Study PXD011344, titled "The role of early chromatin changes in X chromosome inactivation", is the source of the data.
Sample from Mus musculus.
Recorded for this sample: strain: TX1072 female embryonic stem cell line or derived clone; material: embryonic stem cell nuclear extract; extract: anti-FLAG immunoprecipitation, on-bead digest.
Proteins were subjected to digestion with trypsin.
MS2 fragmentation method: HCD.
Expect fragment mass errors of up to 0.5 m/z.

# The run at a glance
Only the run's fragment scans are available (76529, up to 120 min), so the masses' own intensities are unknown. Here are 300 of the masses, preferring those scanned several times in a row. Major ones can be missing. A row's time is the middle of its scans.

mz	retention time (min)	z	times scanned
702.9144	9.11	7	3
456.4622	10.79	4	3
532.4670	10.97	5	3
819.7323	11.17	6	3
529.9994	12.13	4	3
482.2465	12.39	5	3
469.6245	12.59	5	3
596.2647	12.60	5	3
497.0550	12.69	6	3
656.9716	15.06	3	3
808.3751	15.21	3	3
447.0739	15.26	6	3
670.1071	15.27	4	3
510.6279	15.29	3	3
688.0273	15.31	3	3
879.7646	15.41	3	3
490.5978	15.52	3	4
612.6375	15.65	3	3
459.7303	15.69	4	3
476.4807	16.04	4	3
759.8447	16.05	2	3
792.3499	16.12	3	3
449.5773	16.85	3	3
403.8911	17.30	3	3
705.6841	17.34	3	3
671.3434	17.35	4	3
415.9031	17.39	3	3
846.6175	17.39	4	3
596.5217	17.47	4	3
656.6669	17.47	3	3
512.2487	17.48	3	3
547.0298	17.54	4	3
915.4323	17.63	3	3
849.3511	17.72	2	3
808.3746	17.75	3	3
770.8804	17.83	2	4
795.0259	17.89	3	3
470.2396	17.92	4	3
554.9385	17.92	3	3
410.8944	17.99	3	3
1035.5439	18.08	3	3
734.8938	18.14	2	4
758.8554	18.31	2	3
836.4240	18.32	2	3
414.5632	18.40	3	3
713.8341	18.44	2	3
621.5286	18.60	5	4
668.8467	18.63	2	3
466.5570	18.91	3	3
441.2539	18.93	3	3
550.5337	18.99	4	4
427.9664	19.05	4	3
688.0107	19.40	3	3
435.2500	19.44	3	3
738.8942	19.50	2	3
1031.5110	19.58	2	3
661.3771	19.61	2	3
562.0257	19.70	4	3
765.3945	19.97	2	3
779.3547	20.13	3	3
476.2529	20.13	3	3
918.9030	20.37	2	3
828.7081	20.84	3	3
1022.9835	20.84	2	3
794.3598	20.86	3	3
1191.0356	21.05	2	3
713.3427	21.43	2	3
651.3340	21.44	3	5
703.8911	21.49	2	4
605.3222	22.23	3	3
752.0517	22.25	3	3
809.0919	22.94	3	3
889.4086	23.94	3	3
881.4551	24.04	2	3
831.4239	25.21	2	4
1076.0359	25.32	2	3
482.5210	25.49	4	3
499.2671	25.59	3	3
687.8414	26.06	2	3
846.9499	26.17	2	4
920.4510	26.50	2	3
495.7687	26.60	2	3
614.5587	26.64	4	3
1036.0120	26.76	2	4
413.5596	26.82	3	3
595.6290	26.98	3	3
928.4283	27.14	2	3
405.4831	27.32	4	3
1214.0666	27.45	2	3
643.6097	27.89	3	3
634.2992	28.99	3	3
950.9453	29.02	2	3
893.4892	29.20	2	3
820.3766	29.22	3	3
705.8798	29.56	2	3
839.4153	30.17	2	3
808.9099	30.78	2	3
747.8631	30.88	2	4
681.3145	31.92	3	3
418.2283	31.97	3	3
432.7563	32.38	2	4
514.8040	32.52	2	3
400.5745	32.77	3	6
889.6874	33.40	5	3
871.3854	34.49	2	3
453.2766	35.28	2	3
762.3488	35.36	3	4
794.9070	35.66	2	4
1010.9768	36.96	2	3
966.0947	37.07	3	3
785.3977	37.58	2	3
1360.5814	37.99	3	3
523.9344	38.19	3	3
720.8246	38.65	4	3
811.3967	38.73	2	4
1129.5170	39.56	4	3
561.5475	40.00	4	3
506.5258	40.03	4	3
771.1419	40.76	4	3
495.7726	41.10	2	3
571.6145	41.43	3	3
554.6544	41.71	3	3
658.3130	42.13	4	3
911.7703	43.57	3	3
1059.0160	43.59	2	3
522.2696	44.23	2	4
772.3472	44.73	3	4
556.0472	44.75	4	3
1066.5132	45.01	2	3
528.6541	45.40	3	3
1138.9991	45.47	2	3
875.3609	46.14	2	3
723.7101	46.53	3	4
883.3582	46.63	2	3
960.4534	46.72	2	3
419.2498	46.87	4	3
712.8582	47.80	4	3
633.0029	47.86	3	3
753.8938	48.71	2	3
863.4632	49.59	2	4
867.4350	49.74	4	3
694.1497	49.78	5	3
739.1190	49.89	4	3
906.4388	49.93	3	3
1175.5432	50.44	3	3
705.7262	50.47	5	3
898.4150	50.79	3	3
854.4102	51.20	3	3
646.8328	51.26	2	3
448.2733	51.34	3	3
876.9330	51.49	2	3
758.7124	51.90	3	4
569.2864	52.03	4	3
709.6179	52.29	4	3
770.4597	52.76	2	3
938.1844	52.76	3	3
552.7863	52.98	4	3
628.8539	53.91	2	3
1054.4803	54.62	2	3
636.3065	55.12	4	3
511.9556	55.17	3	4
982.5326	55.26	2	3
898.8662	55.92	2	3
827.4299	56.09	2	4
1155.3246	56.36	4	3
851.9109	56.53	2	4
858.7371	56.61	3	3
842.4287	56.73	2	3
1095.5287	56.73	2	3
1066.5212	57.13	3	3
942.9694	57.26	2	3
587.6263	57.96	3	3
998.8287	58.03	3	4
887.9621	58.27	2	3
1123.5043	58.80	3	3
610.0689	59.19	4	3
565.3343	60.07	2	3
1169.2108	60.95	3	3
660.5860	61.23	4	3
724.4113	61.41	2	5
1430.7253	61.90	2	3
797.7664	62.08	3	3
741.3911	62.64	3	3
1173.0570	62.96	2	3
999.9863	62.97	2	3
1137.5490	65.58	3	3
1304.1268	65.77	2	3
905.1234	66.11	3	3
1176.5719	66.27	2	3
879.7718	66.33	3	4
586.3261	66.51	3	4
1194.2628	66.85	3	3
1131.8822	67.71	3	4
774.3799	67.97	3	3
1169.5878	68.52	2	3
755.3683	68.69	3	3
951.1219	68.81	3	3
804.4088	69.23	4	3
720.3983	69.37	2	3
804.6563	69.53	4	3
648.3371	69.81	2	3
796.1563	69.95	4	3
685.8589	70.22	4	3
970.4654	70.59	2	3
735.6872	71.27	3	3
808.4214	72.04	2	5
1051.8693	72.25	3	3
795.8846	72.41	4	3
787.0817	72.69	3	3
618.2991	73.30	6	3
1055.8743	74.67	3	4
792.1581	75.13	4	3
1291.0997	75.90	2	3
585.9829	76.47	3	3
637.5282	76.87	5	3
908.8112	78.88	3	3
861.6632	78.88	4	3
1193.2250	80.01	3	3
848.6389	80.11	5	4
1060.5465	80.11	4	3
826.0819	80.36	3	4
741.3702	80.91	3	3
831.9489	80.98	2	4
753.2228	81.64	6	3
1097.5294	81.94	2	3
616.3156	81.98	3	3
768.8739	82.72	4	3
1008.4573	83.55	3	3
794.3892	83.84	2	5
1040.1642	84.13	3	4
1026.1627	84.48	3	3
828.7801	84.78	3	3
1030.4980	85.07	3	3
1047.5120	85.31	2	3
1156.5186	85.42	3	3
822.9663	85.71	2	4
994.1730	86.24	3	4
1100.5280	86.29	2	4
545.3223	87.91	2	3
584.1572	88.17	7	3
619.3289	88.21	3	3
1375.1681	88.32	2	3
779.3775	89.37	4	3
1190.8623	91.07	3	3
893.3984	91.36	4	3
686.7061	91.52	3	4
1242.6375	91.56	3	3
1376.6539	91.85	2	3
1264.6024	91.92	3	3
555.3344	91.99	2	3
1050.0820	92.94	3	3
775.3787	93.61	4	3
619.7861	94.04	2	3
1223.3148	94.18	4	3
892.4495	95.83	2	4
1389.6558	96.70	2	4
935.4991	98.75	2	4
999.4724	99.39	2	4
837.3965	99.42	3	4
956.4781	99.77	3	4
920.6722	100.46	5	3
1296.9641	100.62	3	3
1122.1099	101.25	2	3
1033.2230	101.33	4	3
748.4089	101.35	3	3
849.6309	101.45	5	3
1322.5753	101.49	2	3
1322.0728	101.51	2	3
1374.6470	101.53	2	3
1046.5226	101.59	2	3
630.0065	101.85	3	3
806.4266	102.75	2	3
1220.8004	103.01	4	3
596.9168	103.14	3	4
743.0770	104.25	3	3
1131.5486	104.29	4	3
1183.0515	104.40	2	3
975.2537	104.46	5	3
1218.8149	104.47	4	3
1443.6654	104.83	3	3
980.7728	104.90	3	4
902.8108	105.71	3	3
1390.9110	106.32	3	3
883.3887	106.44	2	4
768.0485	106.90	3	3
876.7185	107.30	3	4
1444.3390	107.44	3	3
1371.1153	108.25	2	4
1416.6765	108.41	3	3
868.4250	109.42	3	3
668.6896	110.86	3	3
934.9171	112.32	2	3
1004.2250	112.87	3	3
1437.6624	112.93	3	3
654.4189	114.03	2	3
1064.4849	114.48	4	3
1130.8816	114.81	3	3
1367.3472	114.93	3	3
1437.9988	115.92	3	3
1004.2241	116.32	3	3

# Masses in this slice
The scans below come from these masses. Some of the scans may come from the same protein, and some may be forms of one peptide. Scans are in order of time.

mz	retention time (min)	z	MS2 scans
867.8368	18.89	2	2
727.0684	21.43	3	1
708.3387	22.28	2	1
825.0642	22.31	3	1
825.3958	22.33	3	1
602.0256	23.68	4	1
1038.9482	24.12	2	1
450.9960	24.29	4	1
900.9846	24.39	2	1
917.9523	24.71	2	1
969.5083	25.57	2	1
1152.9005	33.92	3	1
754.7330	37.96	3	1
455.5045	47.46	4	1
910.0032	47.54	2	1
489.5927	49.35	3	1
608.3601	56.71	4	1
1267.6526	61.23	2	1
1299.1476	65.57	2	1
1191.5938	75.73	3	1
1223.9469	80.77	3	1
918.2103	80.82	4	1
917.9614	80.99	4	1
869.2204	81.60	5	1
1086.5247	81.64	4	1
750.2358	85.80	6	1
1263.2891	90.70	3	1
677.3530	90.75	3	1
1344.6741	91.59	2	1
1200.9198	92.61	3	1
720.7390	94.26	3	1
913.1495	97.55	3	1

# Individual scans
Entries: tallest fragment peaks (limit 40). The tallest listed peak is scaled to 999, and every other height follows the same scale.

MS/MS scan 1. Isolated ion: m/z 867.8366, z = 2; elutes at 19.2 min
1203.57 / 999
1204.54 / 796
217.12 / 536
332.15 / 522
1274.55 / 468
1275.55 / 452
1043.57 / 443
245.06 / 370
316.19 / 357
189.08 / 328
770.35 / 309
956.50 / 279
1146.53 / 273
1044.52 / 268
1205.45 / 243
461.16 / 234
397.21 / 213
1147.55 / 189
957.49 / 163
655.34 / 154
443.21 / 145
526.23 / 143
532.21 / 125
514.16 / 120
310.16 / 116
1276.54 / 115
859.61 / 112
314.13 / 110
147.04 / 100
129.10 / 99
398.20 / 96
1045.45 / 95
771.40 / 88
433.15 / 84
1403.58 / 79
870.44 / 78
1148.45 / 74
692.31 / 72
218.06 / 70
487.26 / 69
Sequences that fit:
- SEDEAGCSSVDEESYK, 99%
From: Arginine/serine-rich coiled-coil protein 2 (Rsrc2, A2RTL5)
Fragment assignments: y1 147.04, y2 310.16, y3 397.21, y4 526.23, y5 655.34, y6 770.35, y8 956.50, y9 1043.57, y10 1146.53, y11 1203.57, y12 1274.55, y13 1403.58, b2 217.12, b3 332.15, b4 461.16, b5 532.21, b7 692.31, y1-H2O 129.10, b3-H2O 314.13, b4-H2O 443.21, b5-H2O 514.16, a2 189.08, a4 433.15, precursor-NH3²⁺ 859.61, y6 isotope 771.40, y8 isotope 957.49, y9 isotope 1044.52, y10 isotope 1147.55, y11 isotope 1204.54, y12 isotope 1275.55

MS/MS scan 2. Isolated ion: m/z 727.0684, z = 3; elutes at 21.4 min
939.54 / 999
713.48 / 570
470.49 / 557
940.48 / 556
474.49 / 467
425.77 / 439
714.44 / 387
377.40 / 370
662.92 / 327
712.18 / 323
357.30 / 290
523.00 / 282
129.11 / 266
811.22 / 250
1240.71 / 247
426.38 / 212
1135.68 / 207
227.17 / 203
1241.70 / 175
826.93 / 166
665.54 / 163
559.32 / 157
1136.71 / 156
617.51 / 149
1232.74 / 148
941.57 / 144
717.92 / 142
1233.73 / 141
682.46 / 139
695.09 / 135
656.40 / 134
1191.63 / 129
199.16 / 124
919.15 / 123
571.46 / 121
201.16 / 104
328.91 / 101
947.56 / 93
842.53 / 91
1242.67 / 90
Sequences that fit:
- LKSTEPPPPPPVPEPANAGKR, 98%
From: General transcription factor II-I (Gtf2i, Q9ESZ8)
Fragment assignments: y7 713.48, y7²⁺ 357.30, y8 842.53, y9 939.54, y9²⁺ 470.49, y11 1135.68, y12 1232.74, y13²⁺ 665.54, y16²⁺ 811.22, b5 559.32, b6 656.40, b6²⁺ 328.91, b7²⁺ 377.40, b8²⁺ 425.77, b9 947.56, b9²⁺ 474.49, b10²⁺ 523.00, b11²⁺ 571.46, b12 1240.71, y9 isotope 940.48, y11 isotope 1136.71, y12 isotope 1233.73, b12 isotope 1241.70

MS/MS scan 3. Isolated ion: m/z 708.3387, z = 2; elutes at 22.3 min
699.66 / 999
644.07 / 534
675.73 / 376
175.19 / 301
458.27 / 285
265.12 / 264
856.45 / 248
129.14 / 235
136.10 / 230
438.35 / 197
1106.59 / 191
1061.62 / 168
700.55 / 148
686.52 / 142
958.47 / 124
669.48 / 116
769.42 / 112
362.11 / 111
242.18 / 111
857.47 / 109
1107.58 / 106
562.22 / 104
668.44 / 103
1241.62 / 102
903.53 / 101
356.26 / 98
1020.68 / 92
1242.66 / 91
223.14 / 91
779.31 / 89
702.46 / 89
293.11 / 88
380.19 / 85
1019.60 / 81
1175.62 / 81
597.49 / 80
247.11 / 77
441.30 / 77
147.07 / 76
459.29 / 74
Sequences that fit:
- EYSYSTARPWR, 99%
From: Collagen alpha-1(XVIII) chain (Col18a1, P39061)
Fragment assignments: y1 175.19, y3 458.27, y9²⁺ 562.22, y10²⁺ 644.07, b2 293.11, b3 380.19, b8 958.47, b10 1241.62, y3-NH3 441.30, y4-NH3 597.49, y5-NH3 668.44, y6-NH3 769.42, y7-NH3 856.45, y8-NH3 1019.60, y9-NH3 1106.59, b3-H2O 362.11, a2 265.12, precursor-H2O²⁺ 699.66, Imm-Y 136.10, y3 isotope 459.29, y7-NH3 isotope 857.47, y9-NH3 isotope 1107.58, b10 isotope 1242.66

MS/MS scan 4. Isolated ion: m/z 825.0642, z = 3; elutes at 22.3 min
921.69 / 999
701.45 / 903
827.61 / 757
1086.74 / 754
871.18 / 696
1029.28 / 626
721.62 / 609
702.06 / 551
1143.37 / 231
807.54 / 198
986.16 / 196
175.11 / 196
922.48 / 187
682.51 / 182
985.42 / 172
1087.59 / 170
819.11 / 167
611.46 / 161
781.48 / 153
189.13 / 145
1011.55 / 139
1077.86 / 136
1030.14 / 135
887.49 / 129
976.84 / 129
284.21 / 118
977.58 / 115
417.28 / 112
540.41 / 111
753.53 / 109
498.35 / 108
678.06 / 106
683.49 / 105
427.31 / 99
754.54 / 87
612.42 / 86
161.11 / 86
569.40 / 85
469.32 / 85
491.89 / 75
Sequences that fit:
- TSLDSQTSPDSPSSTPSPSPVSRR, 99%
From: Rho guanine nucleotide exchange factor 15 (Arhgef15, Q5FWH6)
Fragment assignments: y1 175.11, y6 701.45, y9²⁺ 491.89, y13²⁺ 678.06, y14²⁺ 721.62, y16²⁺ 827.61, y17²⁺ 871.18, y18²⁺ 921.69, y19²⁺ 985.42, y20²⁺ 1029.28, y21²⁺ 1086.74, y22²⁺ 1143.37, b2 189.13, b4 417.28, y7-NH3 781.48, b3-H2O 284.21, a2 161.11

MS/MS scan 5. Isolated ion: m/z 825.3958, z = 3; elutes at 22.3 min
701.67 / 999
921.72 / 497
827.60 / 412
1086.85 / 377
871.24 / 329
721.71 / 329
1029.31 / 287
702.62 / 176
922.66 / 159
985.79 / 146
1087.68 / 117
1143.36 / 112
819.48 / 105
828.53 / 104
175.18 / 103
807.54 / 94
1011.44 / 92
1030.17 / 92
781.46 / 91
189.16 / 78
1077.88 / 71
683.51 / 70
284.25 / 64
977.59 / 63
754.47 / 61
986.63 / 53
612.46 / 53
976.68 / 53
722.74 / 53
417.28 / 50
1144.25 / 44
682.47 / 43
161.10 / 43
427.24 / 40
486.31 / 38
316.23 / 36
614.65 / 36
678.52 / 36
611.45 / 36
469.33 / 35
Sequences that fit:
- TSLDSQ[Deamidated]TSPDSPSSTPSPSPVSRR, 30%
- TSLDSQTSPDSPSSTPSPSPVSRR via the M+1 peak, 20%
Deamidation and a 13C precursor both add about 1 Da.
From: Rho guanine nucleotide exchange factor 15 (Arhgef15, Q5FWH6), if the peptide is right
Fragment assignments, assuming the first: y1 175.18, y6 701.67, y14²⁺ 721.71, y16²⁺ 827.60, y17²⁺ 871.24, y18²⁺ 921.72, y19²⁺ 985.79, y21²⁺ 1086.85, y22²⁺ 1143.36, b2 189.16, b4 417.28, b21²⁺ 1029.31, y6-H2O 683.51, y7-NH3 781.46, b3-H2O 284.25, b5-H2O 486.31, a2 161.10, precursor-H2O³⁺ 819.48, y6 isotope 702.62

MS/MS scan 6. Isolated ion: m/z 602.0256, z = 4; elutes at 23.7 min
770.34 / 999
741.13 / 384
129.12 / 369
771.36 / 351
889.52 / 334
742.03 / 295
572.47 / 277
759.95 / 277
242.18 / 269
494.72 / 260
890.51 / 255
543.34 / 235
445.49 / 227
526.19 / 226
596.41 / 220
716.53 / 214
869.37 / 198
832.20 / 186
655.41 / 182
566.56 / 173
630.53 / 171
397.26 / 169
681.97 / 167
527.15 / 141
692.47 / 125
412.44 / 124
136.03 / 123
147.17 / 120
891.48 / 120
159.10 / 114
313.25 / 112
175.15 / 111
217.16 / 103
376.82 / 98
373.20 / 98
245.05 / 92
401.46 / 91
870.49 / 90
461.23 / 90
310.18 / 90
Against scan 1, the neutral mass is about 670.41 Da heavier. Shared peaks include scan 1's y1, y2, y3, y4, y5 and y6.
Sequences that fit:
- KLMGIKSEDEAGCSSVDEESYK, 99%
From: Arginine/serine-rich coiled-coil protein 2 (Rsrc2, A2RTL5)
Fragment assignments: y1 147.17, y2 310.18, y3 397.26, y4 526.19, y5 655.41, y6 770.34, y7 869.37, b2 242.18, b3 373.20, b5 543.34, b10²⁺ 566.56, b12²⁺ 630.53, b13²⁺ 681.97, y1-H2O 129.12, Imm-Y 136.03, y6 isotope 771.36

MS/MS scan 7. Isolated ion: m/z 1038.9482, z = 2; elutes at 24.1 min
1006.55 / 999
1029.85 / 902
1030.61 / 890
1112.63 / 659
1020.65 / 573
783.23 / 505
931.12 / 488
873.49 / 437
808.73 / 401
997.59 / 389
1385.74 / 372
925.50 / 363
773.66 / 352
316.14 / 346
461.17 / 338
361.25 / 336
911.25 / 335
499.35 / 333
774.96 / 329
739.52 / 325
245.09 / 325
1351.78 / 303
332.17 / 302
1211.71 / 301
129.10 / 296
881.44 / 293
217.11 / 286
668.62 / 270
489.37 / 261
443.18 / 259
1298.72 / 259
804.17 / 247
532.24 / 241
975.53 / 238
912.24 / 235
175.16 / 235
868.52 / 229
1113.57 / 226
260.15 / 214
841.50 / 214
Compared with scan 1, this peptide measures about 342.22 Da heavier. Shared peaks include that scan's b2, b3, b4 and b5. Moved by the same mass: that scan's y1 to 489.37 (y4 here), y3 to 739.52 (y6 here), y4 to 868.52 (y7 here), y5 to 997.59 (y8 here), y6 to 1112.63 (y9 here).
Sequences that fit:
- SEDEAGCSSVDEESYKTLK, 99%
From: Arginine/serine-rich coiled-coil protein 2 (Rsrc2, A2RTL5)
Fragment assignments: y2 260.15, y3 361.25, y4 489.37, y6 739.52, y7 868.52, y8 997.59, y9 1112.63, y10 1211.71, y11 1298.72, y12 1385.74, y14²⁺ 773.66, y16²⁺ 873.49, y17²⁺ 931.12, b2 217.11, b3 332.17, b4 461.17, b5 532.24, y1-H2O 129.10, b4-H2O 443.18, precursor-H2O²⁺ 1029.85, y9 isotope 1113.57

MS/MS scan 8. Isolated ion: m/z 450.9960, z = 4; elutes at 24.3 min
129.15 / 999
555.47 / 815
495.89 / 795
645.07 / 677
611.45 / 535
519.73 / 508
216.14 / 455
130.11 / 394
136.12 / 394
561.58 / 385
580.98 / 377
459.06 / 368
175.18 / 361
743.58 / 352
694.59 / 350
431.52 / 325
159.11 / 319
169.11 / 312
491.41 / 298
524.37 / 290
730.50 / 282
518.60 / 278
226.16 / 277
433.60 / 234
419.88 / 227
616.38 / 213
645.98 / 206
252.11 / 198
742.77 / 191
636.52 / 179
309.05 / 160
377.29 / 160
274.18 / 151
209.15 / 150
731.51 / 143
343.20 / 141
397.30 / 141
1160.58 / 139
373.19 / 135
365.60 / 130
Sequences that fit:
- TNTPVKEDWNVRITK, 99%
From: General transcription factor II-I (Gtf2i, Q9ESZ8)
Fragment assignments: y5 616.38, y5²⁺ 309.05, y6 730.50, y6²⁺ 365.60, y7²⁺ 459.06, y9 1160.58, y9²⁺ 580.98, y10²⁺ 645.07, y11²⁺ 694.59, y12²⁺ 742.77, y12³⁺ 495.89, b2 216.14, y1-H2O 129.15, y3-H2O 343.20, b4-NH3 397.30, Imm-W 159.11, y6 isotope 731.51

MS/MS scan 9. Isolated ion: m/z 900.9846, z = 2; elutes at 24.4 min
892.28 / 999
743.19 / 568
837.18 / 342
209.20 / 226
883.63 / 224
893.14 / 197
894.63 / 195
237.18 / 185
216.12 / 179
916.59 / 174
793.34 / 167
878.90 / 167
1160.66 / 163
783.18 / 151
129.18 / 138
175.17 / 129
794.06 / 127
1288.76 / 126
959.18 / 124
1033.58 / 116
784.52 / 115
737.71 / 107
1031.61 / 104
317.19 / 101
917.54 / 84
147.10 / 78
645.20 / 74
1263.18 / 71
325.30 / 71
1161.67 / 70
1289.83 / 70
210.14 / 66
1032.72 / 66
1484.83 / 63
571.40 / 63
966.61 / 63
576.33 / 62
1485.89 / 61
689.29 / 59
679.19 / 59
Same neutral mass as scan 8, at another charge and at about the same time. Recurring here: scan 8's b2, y9, y10²⁺ and y12²⁺.
Sequences that fit:
- TNTPVKEDWNVRITK, 99%
From: General transcription factor II-I (Gtf2i, Q9ESZ8)
Fragment assignments: y1 147.10, y7 916.59, y8 1031.61, y9 1160.66, y10 1288.76, y10²⁺ 645.20, y12 1484.83, y12²⁺ 743.19, y13²⁺ 793.34, b2 216.12, b3 317.19, y1-H2O 129.18, y13-H2O²⁺ 784.52, precursor-H2O²⁺ 892.28, y7 isotope 917.54, y8 isotope 1032.72, y9 isotope 1161.67, y10 isotope 1289.83, y12 isotope 1485.89

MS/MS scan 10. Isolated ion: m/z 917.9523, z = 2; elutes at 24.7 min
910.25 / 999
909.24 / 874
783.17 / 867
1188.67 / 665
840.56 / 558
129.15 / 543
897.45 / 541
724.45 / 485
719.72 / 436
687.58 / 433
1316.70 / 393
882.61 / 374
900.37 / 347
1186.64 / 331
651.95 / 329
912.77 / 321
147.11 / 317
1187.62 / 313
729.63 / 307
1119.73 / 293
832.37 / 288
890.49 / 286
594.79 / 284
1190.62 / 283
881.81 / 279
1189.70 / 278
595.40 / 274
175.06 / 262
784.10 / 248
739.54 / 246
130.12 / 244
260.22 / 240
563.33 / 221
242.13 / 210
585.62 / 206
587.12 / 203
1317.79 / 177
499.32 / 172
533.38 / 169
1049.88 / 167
Sequences that fit:
- QISSNRSEEAAEACVLK, 90%
From: Peroxisomal ATPase PEX1 (Pex1, Q5BL07)
Fragment assignments: y1 147.11, y2 260.22, y5 533.38, b2 242.13, b12²⁺ 651.95, b13²⁺ 687.58, y1-H2O 129.15, precursor-H2O²⁺ 909.24

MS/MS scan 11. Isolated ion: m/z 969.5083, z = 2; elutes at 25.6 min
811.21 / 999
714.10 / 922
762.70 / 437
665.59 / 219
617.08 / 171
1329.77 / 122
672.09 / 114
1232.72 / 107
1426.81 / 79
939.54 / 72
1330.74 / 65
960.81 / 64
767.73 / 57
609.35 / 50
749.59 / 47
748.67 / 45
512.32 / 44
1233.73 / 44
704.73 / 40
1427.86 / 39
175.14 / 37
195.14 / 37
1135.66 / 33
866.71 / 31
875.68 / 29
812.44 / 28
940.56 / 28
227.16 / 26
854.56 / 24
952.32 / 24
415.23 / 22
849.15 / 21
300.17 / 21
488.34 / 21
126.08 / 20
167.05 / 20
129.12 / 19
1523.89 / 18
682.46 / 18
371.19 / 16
Compared with scan 2, the neutral mass is about 241.18 Da lighter. Shared peaks include scan 2's y9, y11, y12, y13²⁺ and y16²⁺. Moved by the same mass: scan 2's b6 to 415.23 (b4 here).
Sequences that fit:
- STEPPPPPPVPEPANAGKR, 99%
From: General transcription factor II-I (Gtf2i, Q9ESZ8)
Fragment assignments: y1 175.14, y9 939.54, y11 1135.66, y12 1232.72, y12²⁺ 617.08, y13 1329.77, y13²⁺ 665.59, y14 1426.81, y14²⁺ 714.10, y15 1523.89, y15²⁺ 762.70, y16²⁺ 811.21, y17²⁺ 875.68, b4 415.23, b5 512.32, b6 609.35, b3-H2O 300.17, y9 isotope 940.56, y12 isotope 1233.73, y13 isotope 1330.74, y14 isotope 1427.86

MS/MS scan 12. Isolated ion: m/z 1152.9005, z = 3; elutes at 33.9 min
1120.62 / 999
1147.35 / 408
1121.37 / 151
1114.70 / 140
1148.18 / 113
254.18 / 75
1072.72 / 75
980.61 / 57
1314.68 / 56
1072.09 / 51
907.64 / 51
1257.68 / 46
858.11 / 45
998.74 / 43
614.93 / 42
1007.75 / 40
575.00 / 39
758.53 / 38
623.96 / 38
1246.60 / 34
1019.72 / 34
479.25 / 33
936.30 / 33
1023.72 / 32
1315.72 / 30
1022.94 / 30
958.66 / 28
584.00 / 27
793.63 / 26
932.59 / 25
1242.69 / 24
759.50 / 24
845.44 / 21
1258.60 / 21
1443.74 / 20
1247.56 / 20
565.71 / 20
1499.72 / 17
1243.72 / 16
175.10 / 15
Sequences that fit:
- RPRS[Phospho]PGSNSKVPEIEVTVEGPNNSSPQTSAVR, 60%
- RPRSPGS[Phospho]NSKVPEIEVTVEGPNNSSPQTSAVR, 10%
- RPRSPGSNS[Phospho]KVPEIEVTVEGPNNSSPQTSAVR, 10%
Same sequence; the site is what is uncertain.
From: General transcription factor II-I (Gtf2i, Q9ESZ8), if the peptide is right
Fragment assignments, assuming the first: y1 175.10, y7 758.53, y8 845.44, y13 1314.68, y14 1443.74, b2 254.18, b11 1246.60, b14²⁺ 793.63, b15²⁺ 858.11, b16²⁺ 907.64, b18²⁺ 1007.75, b19²⁺ 1072.09, b4-H3PO4 479.25, b11-H3PO4²⁺ 575.00, b18-H3PO4²⁺ 958.66, b18-H2O²⁺ 998.74, b19-H3PO4²⁺ 1022.94, precursor-H3PO4³⁺ 1120.62, y7 isotope 759.50, b11 isotope 1247.56

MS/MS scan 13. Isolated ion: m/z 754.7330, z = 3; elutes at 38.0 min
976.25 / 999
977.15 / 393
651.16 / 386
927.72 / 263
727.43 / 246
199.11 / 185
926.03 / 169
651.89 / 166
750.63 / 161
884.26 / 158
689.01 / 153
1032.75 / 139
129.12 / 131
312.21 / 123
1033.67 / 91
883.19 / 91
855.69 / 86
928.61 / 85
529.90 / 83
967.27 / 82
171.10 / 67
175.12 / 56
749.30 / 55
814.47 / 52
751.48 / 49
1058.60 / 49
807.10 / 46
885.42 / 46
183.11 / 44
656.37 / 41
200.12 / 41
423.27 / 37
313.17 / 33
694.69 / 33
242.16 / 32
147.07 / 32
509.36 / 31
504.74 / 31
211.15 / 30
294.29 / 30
Sequences that fit:
- TPLPSGPTPLQDGSASAPGTVRR, 99%
From: Rho guanine nucleotide exchange factor 15 (Arhgef15, Q5FWH6)
Fragment assignments: y1 175.12, y11 1058.60, y11²⁺ 529.90, y15³⁺ 504.74, y16²⁺ 807.10, y17²⁺ 855.69, y18²⁺ 884.26, y19²⁺ 927.72, y20²⁺ 976.25, y21²⁺ 1032.75, y21³⁺ 689.01, b2 199.11, b3 312.21, b3-H2O 294.29, a2 171.10, y13²⁺ or y20³⁺ 651.16

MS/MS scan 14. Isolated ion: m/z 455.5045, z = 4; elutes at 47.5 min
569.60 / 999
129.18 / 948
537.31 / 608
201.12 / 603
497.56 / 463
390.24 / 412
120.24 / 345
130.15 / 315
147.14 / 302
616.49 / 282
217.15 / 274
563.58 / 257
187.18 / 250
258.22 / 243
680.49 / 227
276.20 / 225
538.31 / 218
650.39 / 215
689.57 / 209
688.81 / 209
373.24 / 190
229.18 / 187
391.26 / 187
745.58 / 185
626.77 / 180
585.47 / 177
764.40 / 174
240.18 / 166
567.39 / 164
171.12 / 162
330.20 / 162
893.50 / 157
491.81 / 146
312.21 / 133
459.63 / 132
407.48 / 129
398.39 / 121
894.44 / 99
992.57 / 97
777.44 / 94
Sequences that fit:
- ITDLKQKVENLFNEK, 99%
From: General transcription factor II-I (Gtf2i, Q9ESZ8)
Fragment assignments: y1 147.14, y2 276.20, y3 390.24, y4 537.31, y5 650.39, y6 764.40, y7 893.50, y8 992.57, y11²⁺ 688.81, y11³⁺ 459.63, y12²⁺ 745.58, y12³⁺ 497.56, y14³⁺ 569.60, b3 330.20, b10²⁺ 585.47, y1-H2O 129.18, y2-H2O 258.22, y3-NH3 373.24, b3-H2O 312.21, a2 187.18, Imm-F 120.24, y4 isotope 538.31, y7 isotope 894.44

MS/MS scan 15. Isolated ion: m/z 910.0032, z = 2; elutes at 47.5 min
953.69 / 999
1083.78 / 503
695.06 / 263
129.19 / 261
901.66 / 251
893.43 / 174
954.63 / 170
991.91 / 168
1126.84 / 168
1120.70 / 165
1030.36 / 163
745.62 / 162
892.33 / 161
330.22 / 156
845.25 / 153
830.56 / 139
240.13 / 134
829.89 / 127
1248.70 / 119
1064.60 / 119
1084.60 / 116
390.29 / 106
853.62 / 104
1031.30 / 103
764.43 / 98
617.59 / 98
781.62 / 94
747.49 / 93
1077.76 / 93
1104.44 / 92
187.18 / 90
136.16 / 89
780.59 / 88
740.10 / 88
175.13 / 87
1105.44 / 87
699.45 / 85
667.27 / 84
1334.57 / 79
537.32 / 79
Same neutral mass as scan 14, at another charge and at about the same time. Shared peaks include that scan's b3, y3, y4, y6, y7 and y12²⁺.
Sequences that fit:
- ITDLKQKVENLFNEK, 99%
From: General transcription factor II-I (Gtf2i, Q9ESZ8)
Fragment assignments: y3 390.29, y4 537.32, y6 764.43, y7 893.43, y9 1120.70, y10 1248.70, y12²⁺ 745.62, y14²⁺ 853.62, b3 330.22, b6 699.45, y1-H2O 129.19, y6-NH3 747.49, a2 187.18

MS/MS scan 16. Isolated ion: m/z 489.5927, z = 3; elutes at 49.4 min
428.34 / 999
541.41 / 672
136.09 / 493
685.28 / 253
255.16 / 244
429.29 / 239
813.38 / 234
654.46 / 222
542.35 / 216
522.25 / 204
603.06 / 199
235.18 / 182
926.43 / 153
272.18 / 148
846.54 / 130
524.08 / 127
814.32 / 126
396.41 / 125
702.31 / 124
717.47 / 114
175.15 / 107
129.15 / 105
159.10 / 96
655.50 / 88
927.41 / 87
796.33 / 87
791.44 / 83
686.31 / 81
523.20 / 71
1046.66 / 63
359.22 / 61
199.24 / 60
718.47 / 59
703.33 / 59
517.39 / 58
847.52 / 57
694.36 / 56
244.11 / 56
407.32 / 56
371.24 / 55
Sequences that fit:
- QDLALQDAAHKTR, 50%
From: Disrupted in schizophrenia 1 homolog (Disc1, Q811T9), if the peptide is right
Fragment assignments: y1 175.15, y4 541.41, y10³⁺ 371.24, b2 244.11, b10-NH3 1046.66, b4 or b8²⁺ 428.34, y8 or b9 926.43, y4 isotope 542.35

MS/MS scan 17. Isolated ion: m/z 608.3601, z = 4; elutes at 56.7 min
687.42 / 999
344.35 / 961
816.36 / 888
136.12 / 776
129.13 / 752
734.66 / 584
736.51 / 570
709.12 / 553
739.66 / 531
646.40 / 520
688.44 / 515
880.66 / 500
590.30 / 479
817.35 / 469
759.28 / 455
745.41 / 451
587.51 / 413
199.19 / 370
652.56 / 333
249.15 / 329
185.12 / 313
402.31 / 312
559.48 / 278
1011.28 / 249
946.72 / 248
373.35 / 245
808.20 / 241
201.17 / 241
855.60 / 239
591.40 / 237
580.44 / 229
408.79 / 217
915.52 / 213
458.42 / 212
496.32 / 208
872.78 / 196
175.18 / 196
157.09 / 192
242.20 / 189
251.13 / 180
Sequences that fit:
- IKFVVKKPELVVSYLPPGMASK, 90%
From: General transcription factor II-I (Gtf2i, Q9ESZ8)
Fragment assignments: y6 590.30, y7 687.42, y7²⁺ 344.35, b2 242.20, b5 587.51, b13²⁺ 734.66, b14²⁺ 816.36, b15²⁺ 872.78, y1-H2O 129.13, a5 559.48, Imm-Y 136.12, y6 isotope 591.40, y7 isotope 688.44

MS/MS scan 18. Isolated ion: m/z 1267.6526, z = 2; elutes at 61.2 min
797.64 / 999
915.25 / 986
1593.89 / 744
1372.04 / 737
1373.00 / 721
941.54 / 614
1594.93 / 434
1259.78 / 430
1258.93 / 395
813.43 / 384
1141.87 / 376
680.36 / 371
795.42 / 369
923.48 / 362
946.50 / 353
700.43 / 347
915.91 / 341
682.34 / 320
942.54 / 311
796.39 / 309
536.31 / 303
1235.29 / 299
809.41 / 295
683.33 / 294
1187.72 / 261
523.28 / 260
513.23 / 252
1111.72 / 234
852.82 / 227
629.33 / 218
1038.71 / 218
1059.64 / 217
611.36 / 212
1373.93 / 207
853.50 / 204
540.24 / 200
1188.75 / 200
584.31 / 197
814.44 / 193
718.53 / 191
Sequences that fit:
- GTGNEVAALQPPLVQLHEGSPYTR, 99%
From: Collagen alpha-1(XVIII) chain (Col18a1, P39061)
Fragment assignments: y4 536.31, y6 680.36, y7 809.41, y8 946.50, y9 1059.64, y10 1187.72, y14 1593.89, y14²⁺ 797.64, b7 629.33, b9 813.43, b10 941.54, b6-H2O 540.24, b7-H2O 611.36, b8-H2O 682.34, b9-H2O 795.42, b10-H2O 923.48, b8 or y12²⁺ 700.43, b11 or y19²⁺ 1038.71, precursor-H2O²⁺ 1258.93, b9 isotope 814.44, b10 isotope 942.54, y10 isotope 1188.75, y14 isotope 1594.93

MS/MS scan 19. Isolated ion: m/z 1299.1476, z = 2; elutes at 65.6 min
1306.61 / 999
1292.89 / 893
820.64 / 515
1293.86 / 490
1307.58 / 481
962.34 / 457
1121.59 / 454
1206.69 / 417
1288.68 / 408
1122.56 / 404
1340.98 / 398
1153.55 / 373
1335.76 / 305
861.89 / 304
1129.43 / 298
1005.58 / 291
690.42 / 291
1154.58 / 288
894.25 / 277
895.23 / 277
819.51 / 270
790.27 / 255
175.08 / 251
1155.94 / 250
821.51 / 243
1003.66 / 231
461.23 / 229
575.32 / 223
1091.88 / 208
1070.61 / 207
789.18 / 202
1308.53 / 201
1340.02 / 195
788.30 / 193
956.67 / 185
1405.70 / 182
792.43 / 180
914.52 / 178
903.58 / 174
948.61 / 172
Sequences that fit: unassigned

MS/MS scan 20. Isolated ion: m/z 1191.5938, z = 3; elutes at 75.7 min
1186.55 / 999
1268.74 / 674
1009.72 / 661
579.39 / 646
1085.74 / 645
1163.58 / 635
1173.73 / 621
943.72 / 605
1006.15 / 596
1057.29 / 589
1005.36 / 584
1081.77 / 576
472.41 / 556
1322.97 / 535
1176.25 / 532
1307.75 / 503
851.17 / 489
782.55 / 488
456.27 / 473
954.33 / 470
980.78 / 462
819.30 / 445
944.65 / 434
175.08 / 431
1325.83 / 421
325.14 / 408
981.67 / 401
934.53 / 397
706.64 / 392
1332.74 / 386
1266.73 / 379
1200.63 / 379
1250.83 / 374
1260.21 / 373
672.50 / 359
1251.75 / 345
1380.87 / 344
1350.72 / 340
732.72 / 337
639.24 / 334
Sequences that fit:
- ALDTTRHELPMQAVHMEGSGQELLDDLEPALR, 90%
From: HAUS augmin-like complex subunit 8 (Haus8, Q99L00)
Fragment assignments: y1 175.08, y4 456.27, y18²⁺ 1005.36, y23²⁺ 1268.74, b14²⁺ 782.55, b15²⁺ 851.17, b17²⁺ 980.78, b18²⁺ 1009.72, b20²⁺ 1081.77, b23²⁺ 1266.73, b24²⁺ 1322.97, b25²⁺ 1380.87

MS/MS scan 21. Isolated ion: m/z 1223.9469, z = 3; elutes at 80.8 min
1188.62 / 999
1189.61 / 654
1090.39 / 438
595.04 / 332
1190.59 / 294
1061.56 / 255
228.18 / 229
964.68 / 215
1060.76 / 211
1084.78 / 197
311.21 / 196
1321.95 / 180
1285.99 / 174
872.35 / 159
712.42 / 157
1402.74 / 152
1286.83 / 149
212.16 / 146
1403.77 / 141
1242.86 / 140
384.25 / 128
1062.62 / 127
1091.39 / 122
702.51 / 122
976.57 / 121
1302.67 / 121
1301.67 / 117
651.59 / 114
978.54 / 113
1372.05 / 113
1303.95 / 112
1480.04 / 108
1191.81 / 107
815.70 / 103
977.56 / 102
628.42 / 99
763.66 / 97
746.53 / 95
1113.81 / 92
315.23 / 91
Sequences that fit:
- INSSPNVNTTASGVEDLNIIQ[Deamidated]VTIPDDDNERLSK, 40%
- INSSPNVNTTASGVEDLN[Deamidated]IIQVTIPDDDNERLSK, 15%
- INSSPNVNTTASGVEDLNIIQVTIPDDDNERLSK via the M+1 peak, 10%
- INSSPNVNTTASGVEDLNIIQVTIPDDDN[Deamidated]ERLSK, 5%
From: General transcription factor II-I (Gtf2i, Q9ESZ8), if the peptide is right
Fragment assignments, assuming the first: y6 746.53, y8 976.57, y10 1188.62, y10²⁺ 595.04, y11 1301.67, y11²⁺ 651.59, y12 1402.74, y22²⁺ 1242.86, y24²⁺ 1321.95, y25²⁺ 1372.05, y27²⁺ 1480.04, y30³⁺ 1090.39, b2 228.18, b3 315.23, b7 712.42, b4-H2O 384.25, y10 isotope 1189.61, y11 isotope 1302.67, y12 isotope 1403.77

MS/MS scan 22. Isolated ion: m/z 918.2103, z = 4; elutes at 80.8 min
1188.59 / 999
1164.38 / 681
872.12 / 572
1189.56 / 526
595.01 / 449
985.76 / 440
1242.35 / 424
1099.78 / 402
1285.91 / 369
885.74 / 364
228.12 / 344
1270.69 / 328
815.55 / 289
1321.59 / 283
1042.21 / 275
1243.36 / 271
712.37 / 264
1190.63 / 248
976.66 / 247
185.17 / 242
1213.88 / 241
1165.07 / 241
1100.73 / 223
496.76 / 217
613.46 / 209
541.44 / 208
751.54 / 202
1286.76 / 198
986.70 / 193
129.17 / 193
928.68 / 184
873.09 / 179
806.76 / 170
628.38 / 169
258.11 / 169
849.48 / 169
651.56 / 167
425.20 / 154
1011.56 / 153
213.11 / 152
Sequences that fit:
- INSSPNVNTTASGVEDLNIIQVTIPDDDNERLSK via the M+1 peak, 25%
- INSSPNVNTTASGVEDLN[Deamidated]IIQVTIPDDDNERLSK, 20%
- INSSPNVN[Deamidated]TTASGVEDLNIIQVTIPDDDNERLSK, 20%
From: General transcription factor II-I (Gtf2i, Q9ESZ8), if the peptide is right
Fragment assignments, assuming the first: y8 976.66, y10 1188.59, y10²⁺ 595.01, y13²⁺ 751.54, y14²⁺ 815.55, y15²⁺ 872.12, y16²⁺ 928.68, y17²⁺ 985.76, y18²⁺ 1042.21, y19²⁺ 1099.78, y20²⁺ 1164.38, y21²⁺ 1213.88, y22²⁺ 1242.35, y23²⁺ 1285.91, y24²⁺ 1321.59, b2 228.12, b6 613.46, b7 712.37, y1-H2O 129.17, y11²⁺ or y17-H2O³⁺ 651.56, b10-NH3 or b20-H2O²⁺ 1011.56, y10 isotope 1189.56

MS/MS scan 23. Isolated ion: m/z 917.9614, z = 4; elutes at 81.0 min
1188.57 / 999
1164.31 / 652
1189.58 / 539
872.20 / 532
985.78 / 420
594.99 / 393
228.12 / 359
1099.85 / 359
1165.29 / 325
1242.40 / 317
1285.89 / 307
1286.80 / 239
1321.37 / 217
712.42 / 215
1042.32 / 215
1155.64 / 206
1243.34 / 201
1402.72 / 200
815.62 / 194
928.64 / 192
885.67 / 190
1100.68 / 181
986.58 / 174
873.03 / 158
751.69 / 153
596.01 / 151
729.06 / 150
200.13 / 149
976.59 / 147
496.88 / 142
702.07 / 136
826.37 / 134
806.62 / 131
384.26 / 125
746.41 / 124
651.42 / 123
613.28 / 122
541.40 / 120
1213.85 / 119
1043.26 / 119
Sequences that fit:
- INSSPNVNTTASGVEDLNIIQVTIPDDDNERLSK, 99%
From: General transcription factor II-I (Gtf2i, Q9ESZ8)
Fragment assignments: y6 746.41, y8 976.59, y10 1188.57, y10²⁺ 594.99, y12 1402.72, y12²⁺ 702.07, y13²⁺ 751.69, y14²⁺ 815.62, y15²⁺ 872.20, y16²⁺ 928.64, y17²⁺ 985.78, y18²⁺ 1042.32, y19²⁺ 1099.85, y20²⁺ 1164.31, y21²⁺ 1213.85, y22²⁺ 1242.40, y23²⁺ 1285.89, y24²⁺ 1321.37, b2 228.12, b6 613.28, b7 712.42, b8 826.37, b4-H2O 384.26, a2 200.13, y11²⁺ or y17-H2O³⁺ 651.42, y10 isotope 1189.58

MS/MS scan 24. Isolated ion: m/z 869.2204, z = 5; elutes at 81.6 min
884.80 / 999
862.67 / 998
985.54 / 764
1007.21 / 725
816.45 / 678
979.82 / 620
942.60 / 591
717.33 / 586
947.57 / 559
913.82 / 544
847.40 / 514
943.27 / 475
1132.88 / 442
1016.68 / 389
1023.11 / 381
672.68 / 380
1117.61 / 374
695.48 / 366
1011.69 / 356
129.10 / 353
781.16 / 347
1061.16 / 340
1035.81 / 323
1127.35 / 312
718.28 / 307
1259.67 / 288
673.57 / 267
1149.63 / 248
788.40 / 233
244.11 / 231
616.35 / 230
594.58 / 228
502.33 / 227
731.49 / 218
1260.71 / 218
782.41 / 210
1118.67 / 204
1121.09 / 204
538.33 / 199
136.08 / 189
Sequences that fit:
- SREESQVMGTGNLQSTMLEGHGMNPPDLDLSAIDDKILSR, 90%
From: HAUS augmin-like complex subunit 8 (Haus8, Q99L00)
Fragment assignments: y5 616.35, y6 731.49, y10 1117.61, y16²⁺ 884.80, y18²⁺ 1007.21, y19²⁺ 1035.81, y25³⁺ 913.82, y27³⁺ 985.54, y28³⁺ 1023.11, y29³⁺ 1061.16, b2 244.11, b4 502.33, b6 717.33, b7 816.45, b8 947.57, b13²⁺ 695.48, b12-NH3 1259.67, a7 788.40, y26³⁺ or y8-NH3 942.60, y21²⁺ or y32³⁺ 1132.88, b6 isotope 718.28, y10 isotope 1118.67, b12-NH3 isotope 1260.71

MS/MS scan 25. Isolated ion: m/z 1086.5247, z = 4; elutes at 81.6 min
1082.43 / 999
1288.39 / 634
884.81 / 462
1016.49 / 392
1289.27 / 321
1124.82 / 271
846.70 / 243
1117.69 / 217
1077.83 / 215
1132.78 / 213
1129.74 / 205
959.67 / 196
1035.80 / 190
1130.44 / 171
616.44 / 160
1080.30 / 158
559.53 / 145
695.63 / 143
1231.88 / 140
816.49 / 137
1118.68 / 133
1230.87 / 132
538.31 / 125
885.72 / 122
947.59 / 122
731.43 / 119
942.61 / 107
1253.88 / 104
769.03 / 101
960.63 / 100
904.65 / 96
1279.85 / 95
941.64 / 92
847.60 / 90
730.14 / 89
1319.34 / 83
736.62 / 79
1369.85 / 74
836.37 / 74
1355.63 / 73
Sequences that fit:
- SREESQVMGTGNLQSTMLEGHGMNPPDLDLSAIDDKILSR via the M+1 peak, 65%
- SREESQVMGTGN[Deamidated]LQSTMLEGHGMNPPDLDLSAIDDKILSR, 5%
- SREESQVMGTGNLQ[Deamidated]STMLEGHGMNPPDLDLSAIDDKILSR, 5%
From: HAUS augmin-like complex subunit 8 (Haus8, Q99L00), if the peptide is right
Fragment assignments, assuming the first: y5 616.44, y6 731.43, y7 846.70, y8 959.67, y10 1117.69, y10²⁺ 559.53, y11 1230.87, y13²⁺ 730.14, y16²⁺ 884.81, y19²⁺ 1035.80, y20³⁺ 736.62, y23²⁺ 1253.88, y24²⁺ 1319.34, y25²⁺ 1369.85, y30³⁺ 1080.30, b7 816.49, b8 947.59, b13²⁺ 695.63, b24²⁺ 1288.39, y8-H2O or y17²⁺ 941.64, y8-NH3 or y26³⁺ 942.61, y21²⁺ or y32³⁺ 1132.78, y7 isotope 847.60, y8 isotope 960.63, y10 isotope 1118.68

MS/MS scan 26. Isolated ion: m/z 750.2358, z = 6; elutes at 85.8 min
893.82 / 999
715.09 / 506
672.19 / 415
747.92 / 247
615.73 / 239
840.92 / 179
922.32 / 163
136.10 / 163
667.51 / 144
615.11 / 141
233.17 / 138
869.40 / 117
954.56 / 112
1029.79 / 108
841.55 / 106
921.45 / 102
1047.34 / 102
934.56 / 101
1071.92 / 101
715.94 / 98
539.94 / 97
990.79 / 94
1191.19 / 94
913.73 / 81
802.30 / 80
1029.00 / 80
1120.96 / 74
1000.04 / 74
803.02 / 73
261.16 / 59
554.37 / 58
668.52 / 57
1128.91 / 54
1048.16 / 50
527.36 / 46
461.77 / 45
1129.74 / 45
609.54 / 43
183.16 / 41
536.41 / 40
Sequences that fit:
- AKGPVTIPYPLFQSHVEDLYVEGLPEGIPFRRPSTYGIPR, 90%
From: General transcription factor II-I (Gtf2i, Q9ESZ8)
Fragment assignments: y16²⁺ 922.32, y21³⁺ 802.30, y24³⁺ 921.45, y25³⁺ 954.56, y26³⁺ 1000.04, y27³⁺ 1029.00, b6 554.37, b7 667.51, b18²⁺ 990.79, b19²⁺ 1047.34, b20²⁺ 1128.91, b2-NH3 183.16, b6-H2O 536.41, y28³⁺ or y19²⁺ 1071.92, Imm-Y 136.10, b7 isotope 668.52

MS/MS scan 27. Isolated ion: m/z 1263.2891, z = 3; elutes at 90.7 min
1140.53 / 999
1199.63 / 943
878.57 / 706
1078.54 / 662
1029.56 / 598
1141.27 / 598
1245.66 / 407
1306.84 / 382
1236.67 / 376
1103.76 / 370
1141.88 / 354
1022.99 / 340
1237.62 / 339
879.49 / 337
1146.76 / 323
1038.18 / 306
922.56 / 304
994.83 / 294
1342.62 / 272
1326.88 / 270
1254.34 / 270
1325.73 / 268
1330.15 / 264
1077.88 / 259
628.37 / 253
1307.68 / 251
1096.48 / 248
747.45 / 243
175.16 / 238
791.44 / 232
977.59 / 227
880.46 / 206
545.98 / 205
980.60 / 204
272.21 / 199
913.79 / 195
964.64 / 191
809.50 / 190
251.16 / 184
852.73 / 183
Sequences that fit: none found

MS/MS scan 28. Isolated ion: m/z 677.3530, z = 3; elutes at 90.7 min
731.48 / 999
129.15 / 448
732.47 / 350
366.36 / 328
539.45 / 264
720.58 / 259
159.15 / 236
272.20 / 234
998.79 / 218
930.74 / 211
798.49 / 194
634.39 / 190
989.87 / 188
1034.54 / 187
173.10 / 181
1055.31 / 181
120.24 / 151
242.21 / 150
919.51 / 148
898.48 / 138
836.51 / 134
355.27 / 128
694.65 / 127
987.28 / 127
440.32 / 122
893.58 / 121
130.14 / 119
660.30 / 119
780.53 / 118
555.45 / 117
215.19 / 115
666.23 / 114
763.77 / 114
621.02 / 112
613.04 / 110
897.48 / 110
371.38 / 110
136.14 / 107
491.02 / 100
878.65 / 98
Sequences that fit:
- ITINPGCVVVDGMPPGVSFK, 90%
From: General transcription factor II-I (Gtf2i, Q9ESZ8)
Fragment assignments: y6 634.39, y7 731.48, y7²⁺ 366.36, y9 919.51, y10 1034.54, b2 215.19, b5 539.45, b8 798.49, b9 897.48, y1-H2O 129.15, b8-H2O 780.53, Imm-F 120.24, y7 isotope 732.47

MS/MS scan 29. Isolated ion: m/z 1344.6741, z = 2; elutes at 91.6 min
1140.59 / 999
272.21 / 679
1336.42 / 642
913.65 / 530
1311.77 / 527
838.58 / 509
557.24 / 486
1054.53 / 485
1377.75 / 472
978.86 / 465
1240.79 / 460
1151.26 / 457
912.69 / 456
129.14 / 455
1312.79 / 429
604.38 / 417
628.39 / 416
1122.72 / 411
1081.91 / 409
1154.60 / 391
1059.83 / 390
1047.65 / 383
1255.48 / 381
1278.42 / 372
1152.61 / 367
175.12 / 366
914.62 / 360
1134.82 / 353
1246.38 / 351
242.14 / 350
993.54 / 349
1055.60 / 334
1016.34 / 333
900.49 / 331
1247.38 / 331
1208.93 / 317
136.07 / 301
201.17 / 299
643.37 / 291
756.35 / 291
Sequences that fit:
- SLALADDVDLQHVASVTDSFTGADLK, 90%
From: Peroxisomal ATPase PEX1 (Pex1, Q5BL07)
Fragment assignments: y6 604.38, y10 1054.53, y12 1240.79, y13 1311.77, y20²⁺ 1059.83, y22²⁺ 1152.61, b2 201.17, b3 272.21, b9 900.49, b13 1377.75, y1-H2O 129.14, y2-H2O 242.14, y8 or y16²⁺ 838.58, y10 isotope 1055.60, y13 isotope 1312.79

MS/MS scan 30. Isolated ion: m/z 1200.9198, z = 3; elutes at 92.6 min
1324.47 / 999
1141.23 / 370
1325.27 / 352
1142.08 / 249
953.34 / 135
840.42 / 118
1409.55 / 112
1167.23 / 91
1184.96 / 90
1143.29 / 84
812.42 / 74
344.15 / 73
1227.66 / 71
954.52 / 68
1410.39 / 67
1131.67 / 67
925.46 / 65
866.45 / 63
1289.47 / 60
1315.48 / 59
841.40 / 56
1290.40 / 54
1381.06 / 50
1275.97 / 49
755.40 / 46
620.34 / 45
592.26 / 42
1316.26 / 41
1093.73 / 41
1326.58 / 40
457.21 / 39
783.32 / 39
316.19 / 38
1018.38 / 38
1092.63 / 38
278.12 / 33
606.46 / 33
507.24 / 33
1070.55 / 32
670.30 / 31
Sequences that fit:
- LPMDYYGIPFAAPTALASRDGN[Deamidated]LANNPYSGDVTK, 30%
- LPMDYYGIPFAAPTALASRDGNLAN[Deamidated]NPYSGDVTK, 30%
- LPMDYYGIPFAAPTALASRDGNLANN[Deamidated]PYSGDVTK, 25%
Same sequence; the site is what is uncertain.
From: Ubiquitin-associated protein 2 (Ubap2, Q91VX2), if the peptide is right
Fragment assignments, assuming the first: y6 606.46, y8 866.45, y22²⁺ 1131.67, y23²⁺ 1167.23, y26²⁺ 1324.47, y28²⁺ 1409.55, b4 457.21, b5 620.34, b6 783.32, b7 840.42, b8 953.34, a5 592.26, a6 755.40, a7 812.42, a8 925.46, b7 isotope 841.40, b8 isotope 954.52

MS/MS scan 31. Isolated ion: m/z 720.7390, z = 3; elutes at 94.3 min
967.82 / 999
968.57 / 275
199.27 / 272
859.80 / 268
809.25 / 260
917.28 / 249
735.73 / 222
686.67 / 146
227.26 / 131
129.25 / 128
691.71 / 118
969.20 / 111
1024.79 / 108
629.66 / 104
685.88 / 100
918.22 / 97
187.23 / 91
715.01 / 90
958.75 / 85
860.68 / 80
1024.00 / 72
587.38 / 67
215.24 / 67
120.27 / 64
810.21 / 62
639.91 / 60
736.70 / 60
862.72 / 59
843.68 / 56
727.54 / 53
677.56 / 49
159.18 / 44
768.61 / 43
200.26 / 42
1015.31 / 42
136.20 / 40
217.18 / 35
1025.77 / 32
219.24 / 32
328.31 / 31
Sequences that fit:
- LLTDTFVLSQALRDTLTPR, 99%
From: Rho guanine nucleotide exchange factor 15 (Arhgef15, Q5FWH6)
Fragment assignments: y3²⁺ 187.23, y5 587.38, y11²⁺ 629.66, y12²⁺ 685.88, y13²⁺ 735.73, y14²⁺ 809.25, y15²⁺ 859.80, y16²⁺ 917.28, y17²⁺ 967.82, y18²⁺ 1024.00, b2 227.26, b3 328.31, y17-H2O²⁺ 958.75, y18-H2O²⁺ 1015.31, a2 199.27, precursor-H2O³⁺ 715.01, Imm-F 120.27

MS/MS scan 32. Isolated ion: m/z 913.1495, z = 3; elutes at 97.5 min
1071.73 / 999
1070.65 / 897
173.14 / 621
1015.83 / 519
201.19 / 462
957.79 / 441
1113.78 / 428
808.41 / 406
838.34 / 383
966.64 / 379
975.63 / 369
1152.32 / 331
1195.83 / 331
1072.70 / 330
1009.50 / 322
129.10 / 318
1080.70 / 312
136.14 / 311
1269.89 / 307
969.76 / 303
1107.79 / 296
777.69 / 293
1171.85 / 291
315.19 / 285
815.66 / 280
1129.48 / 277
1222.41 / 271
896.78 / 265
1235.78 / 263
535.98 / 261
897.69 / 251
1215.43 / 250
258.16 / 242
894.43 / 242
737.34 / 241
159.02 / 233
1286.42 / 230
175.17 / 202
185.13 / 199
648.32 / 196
Sequences that fit:
- TVFSSWVQQSATTMLPLVISKEER, 90%
From: Peroxisomal ATPase PEX1 (Pex1, Q5BL07)
Fragment assignments: y1 175.17, y5 648.32, y9 1070.65, y9²⁺ 535.98, y15²⁺ 838.34, y18²⁺ 1015.83, y20²⁺ 1152.32, y21²⁺ 1195.83, b2 201.19, b14²⁺ 777.69, a2 173.14, Imm-W 159.02

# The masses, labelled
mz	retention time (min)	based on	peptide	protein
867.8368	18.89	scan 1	SEDEAGCSSVDEESYK	Rsrc2
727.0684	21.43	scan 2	LKSTEPPPPPPVPEPANAGKR	Gtf2i
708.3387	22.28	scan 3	EYSYSTARPWR	Col18a1
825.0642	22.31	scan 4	TSLDSQTSPDSPSSTPSPSPVSRR	Arhgef15
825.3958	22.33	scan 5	TSLDSQ[Deamidated]TSPDSPSSTPSPSPVSRR (only a guess)	Arhgef15, if the peptide is right
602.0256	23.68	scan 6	KLMGIKSEDEAGCSSVDEESYK	Rsrc2
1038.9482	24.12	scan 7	SEDEAGCSSVDEESYKTLK	Rsrc2
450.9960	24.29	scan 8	TNTPVKEDWNVRITK	Gtf2i
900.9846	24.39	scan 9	TNTPVKEDWNVRITK	Gtf2i
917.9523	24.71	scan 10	QISSNRSEEAAEACVLK	Pex1
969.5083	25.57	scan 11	STEPPPPPPVPEPANAGKR	Gtf2i
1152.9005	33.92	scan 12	RPRS[Phospho]PGSNSKVPEIEVTVEGPNNSSPQTSAVR (uncertain)	Gtf2i, if the peptide is right
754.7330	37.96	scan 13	TPLPSGPTPLQDGSASAPGTVRR	Arhgef15
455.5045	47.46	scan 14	ITDLKQKVENLFNEK	Gtf2i
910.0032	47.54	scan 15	ITDLKQKVENLFNEK	Gtf2i
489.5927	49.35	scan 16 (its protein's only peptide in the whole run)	QDLALQDAAHKTR (uncertain)	Disc1, if the peptide is right (rests on one peptide)
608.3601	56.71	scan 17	IKFVVKKPELVVSYLPPGMASK	Gtf2i
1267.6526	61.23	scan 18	GTGNEVAALQPPLVQLHEGSPYTR	Col18a1
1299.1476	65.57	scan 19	unknown	-
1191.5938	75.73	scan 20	ALDTTRHELPMQAVHMEGSGQELLDDLEPALR	Haus8
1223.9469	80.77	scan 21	INSSPNVNTTASGVEDLNIIQ[Deamidated]VTIPDDDNERLSK (only a guess)	Gtf2i, if the peptide is right
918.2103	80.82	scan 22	INSSPNVNTTASGVEDLNIIQVTIPDDDNERLSK via the M+1 peak (only a guess)	Gtf2i, if the peptide is right
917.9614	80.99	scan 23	INSSPNVNTTASGVEDLNIIQVTIPDDDNERLSK	Gtf2i
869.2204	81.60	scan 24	SREESQVMGTGNLQSTMLEGHGMNPPDLDLSAIDDKILSR	Haus8
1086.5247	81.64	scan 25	SREESQVMGTGNLQSTMLEGHGMNPPDLDLSAIDDKILSR via the M+1 peak (uncertain)	Haus8, if the peptide is right
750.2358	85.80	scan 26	AKGPVTIPYPLFQSHVEDLYVEGLPEGIPFRRPSTYGIPR	Gtf2i
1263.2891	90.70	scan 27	unknown	-
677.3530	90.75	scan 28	ITINPGCVVVDGMPPGVSFK	Gtf2i
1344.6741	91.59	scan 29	SLALADDVDLQHVASVTDSFTGADLK	Pex1
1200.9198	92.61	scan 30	LPMDYYGIPFAAPTALASRDGN[Deamidated]LANNPYSGDVTK (only a guess)	Ubap2, if the peptide is right
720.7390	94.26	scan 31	LLTDTFVLSQALRDTLTPR	Arhgef15
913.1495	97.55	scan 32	TVFSSWVQQSATTMLPLVISKEER	Pex1

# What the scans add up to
- Scans 1, 6 and 7: 3 peptides of Arginine/serine-rich coiled-coil protein 2 (Rsrc2, A2RTL5). These scans cover residues 312-336 of its 376 residues.
- Scans 2, 8, 9, 11, 14, 15, 17, 23, 26 and 28: 8 peptides of General transcription factor II-I (Gtf2i, Q9ESZ8). These scans cover residues 324-344, 379-418, 556-570, 639-660, 730-744, 828-861 and 897-916 of its 998 residues. Scans 12, 21 and 22 may belong here too.
- Scans 3 and 18: 2 peptides of Collagen alpha-1(XVIII) chain (Col18a1, P39061). These scans cover residues 1515-1538 and 1540-1550 of its 1774 residues.
- Scans 4, 13 and 31: 3 peptides of Rho guanine nucleotide exchange factor 15 (Arhgef15, Q5FWH6). These scans cover residues 83-106, 129-151 and 446-464 of its 849 residues. Scan 5 may belong here too.
- Scans 10, 29 and 32: 3 peptides of Peroxisomal ATPase PEX1 (Pex1, Q5BL07). These scans cover residues 368-384, 463-486 and 1024-1049 of its 1284 residues.
- Scans 20 and 24: 2 peptides of HAUS augmin-like complex subunit 8 (Haus8, Q99L00). These scans cover residues 69-108 and 239-270 of its 373 residues. Scan 25 may belong here too.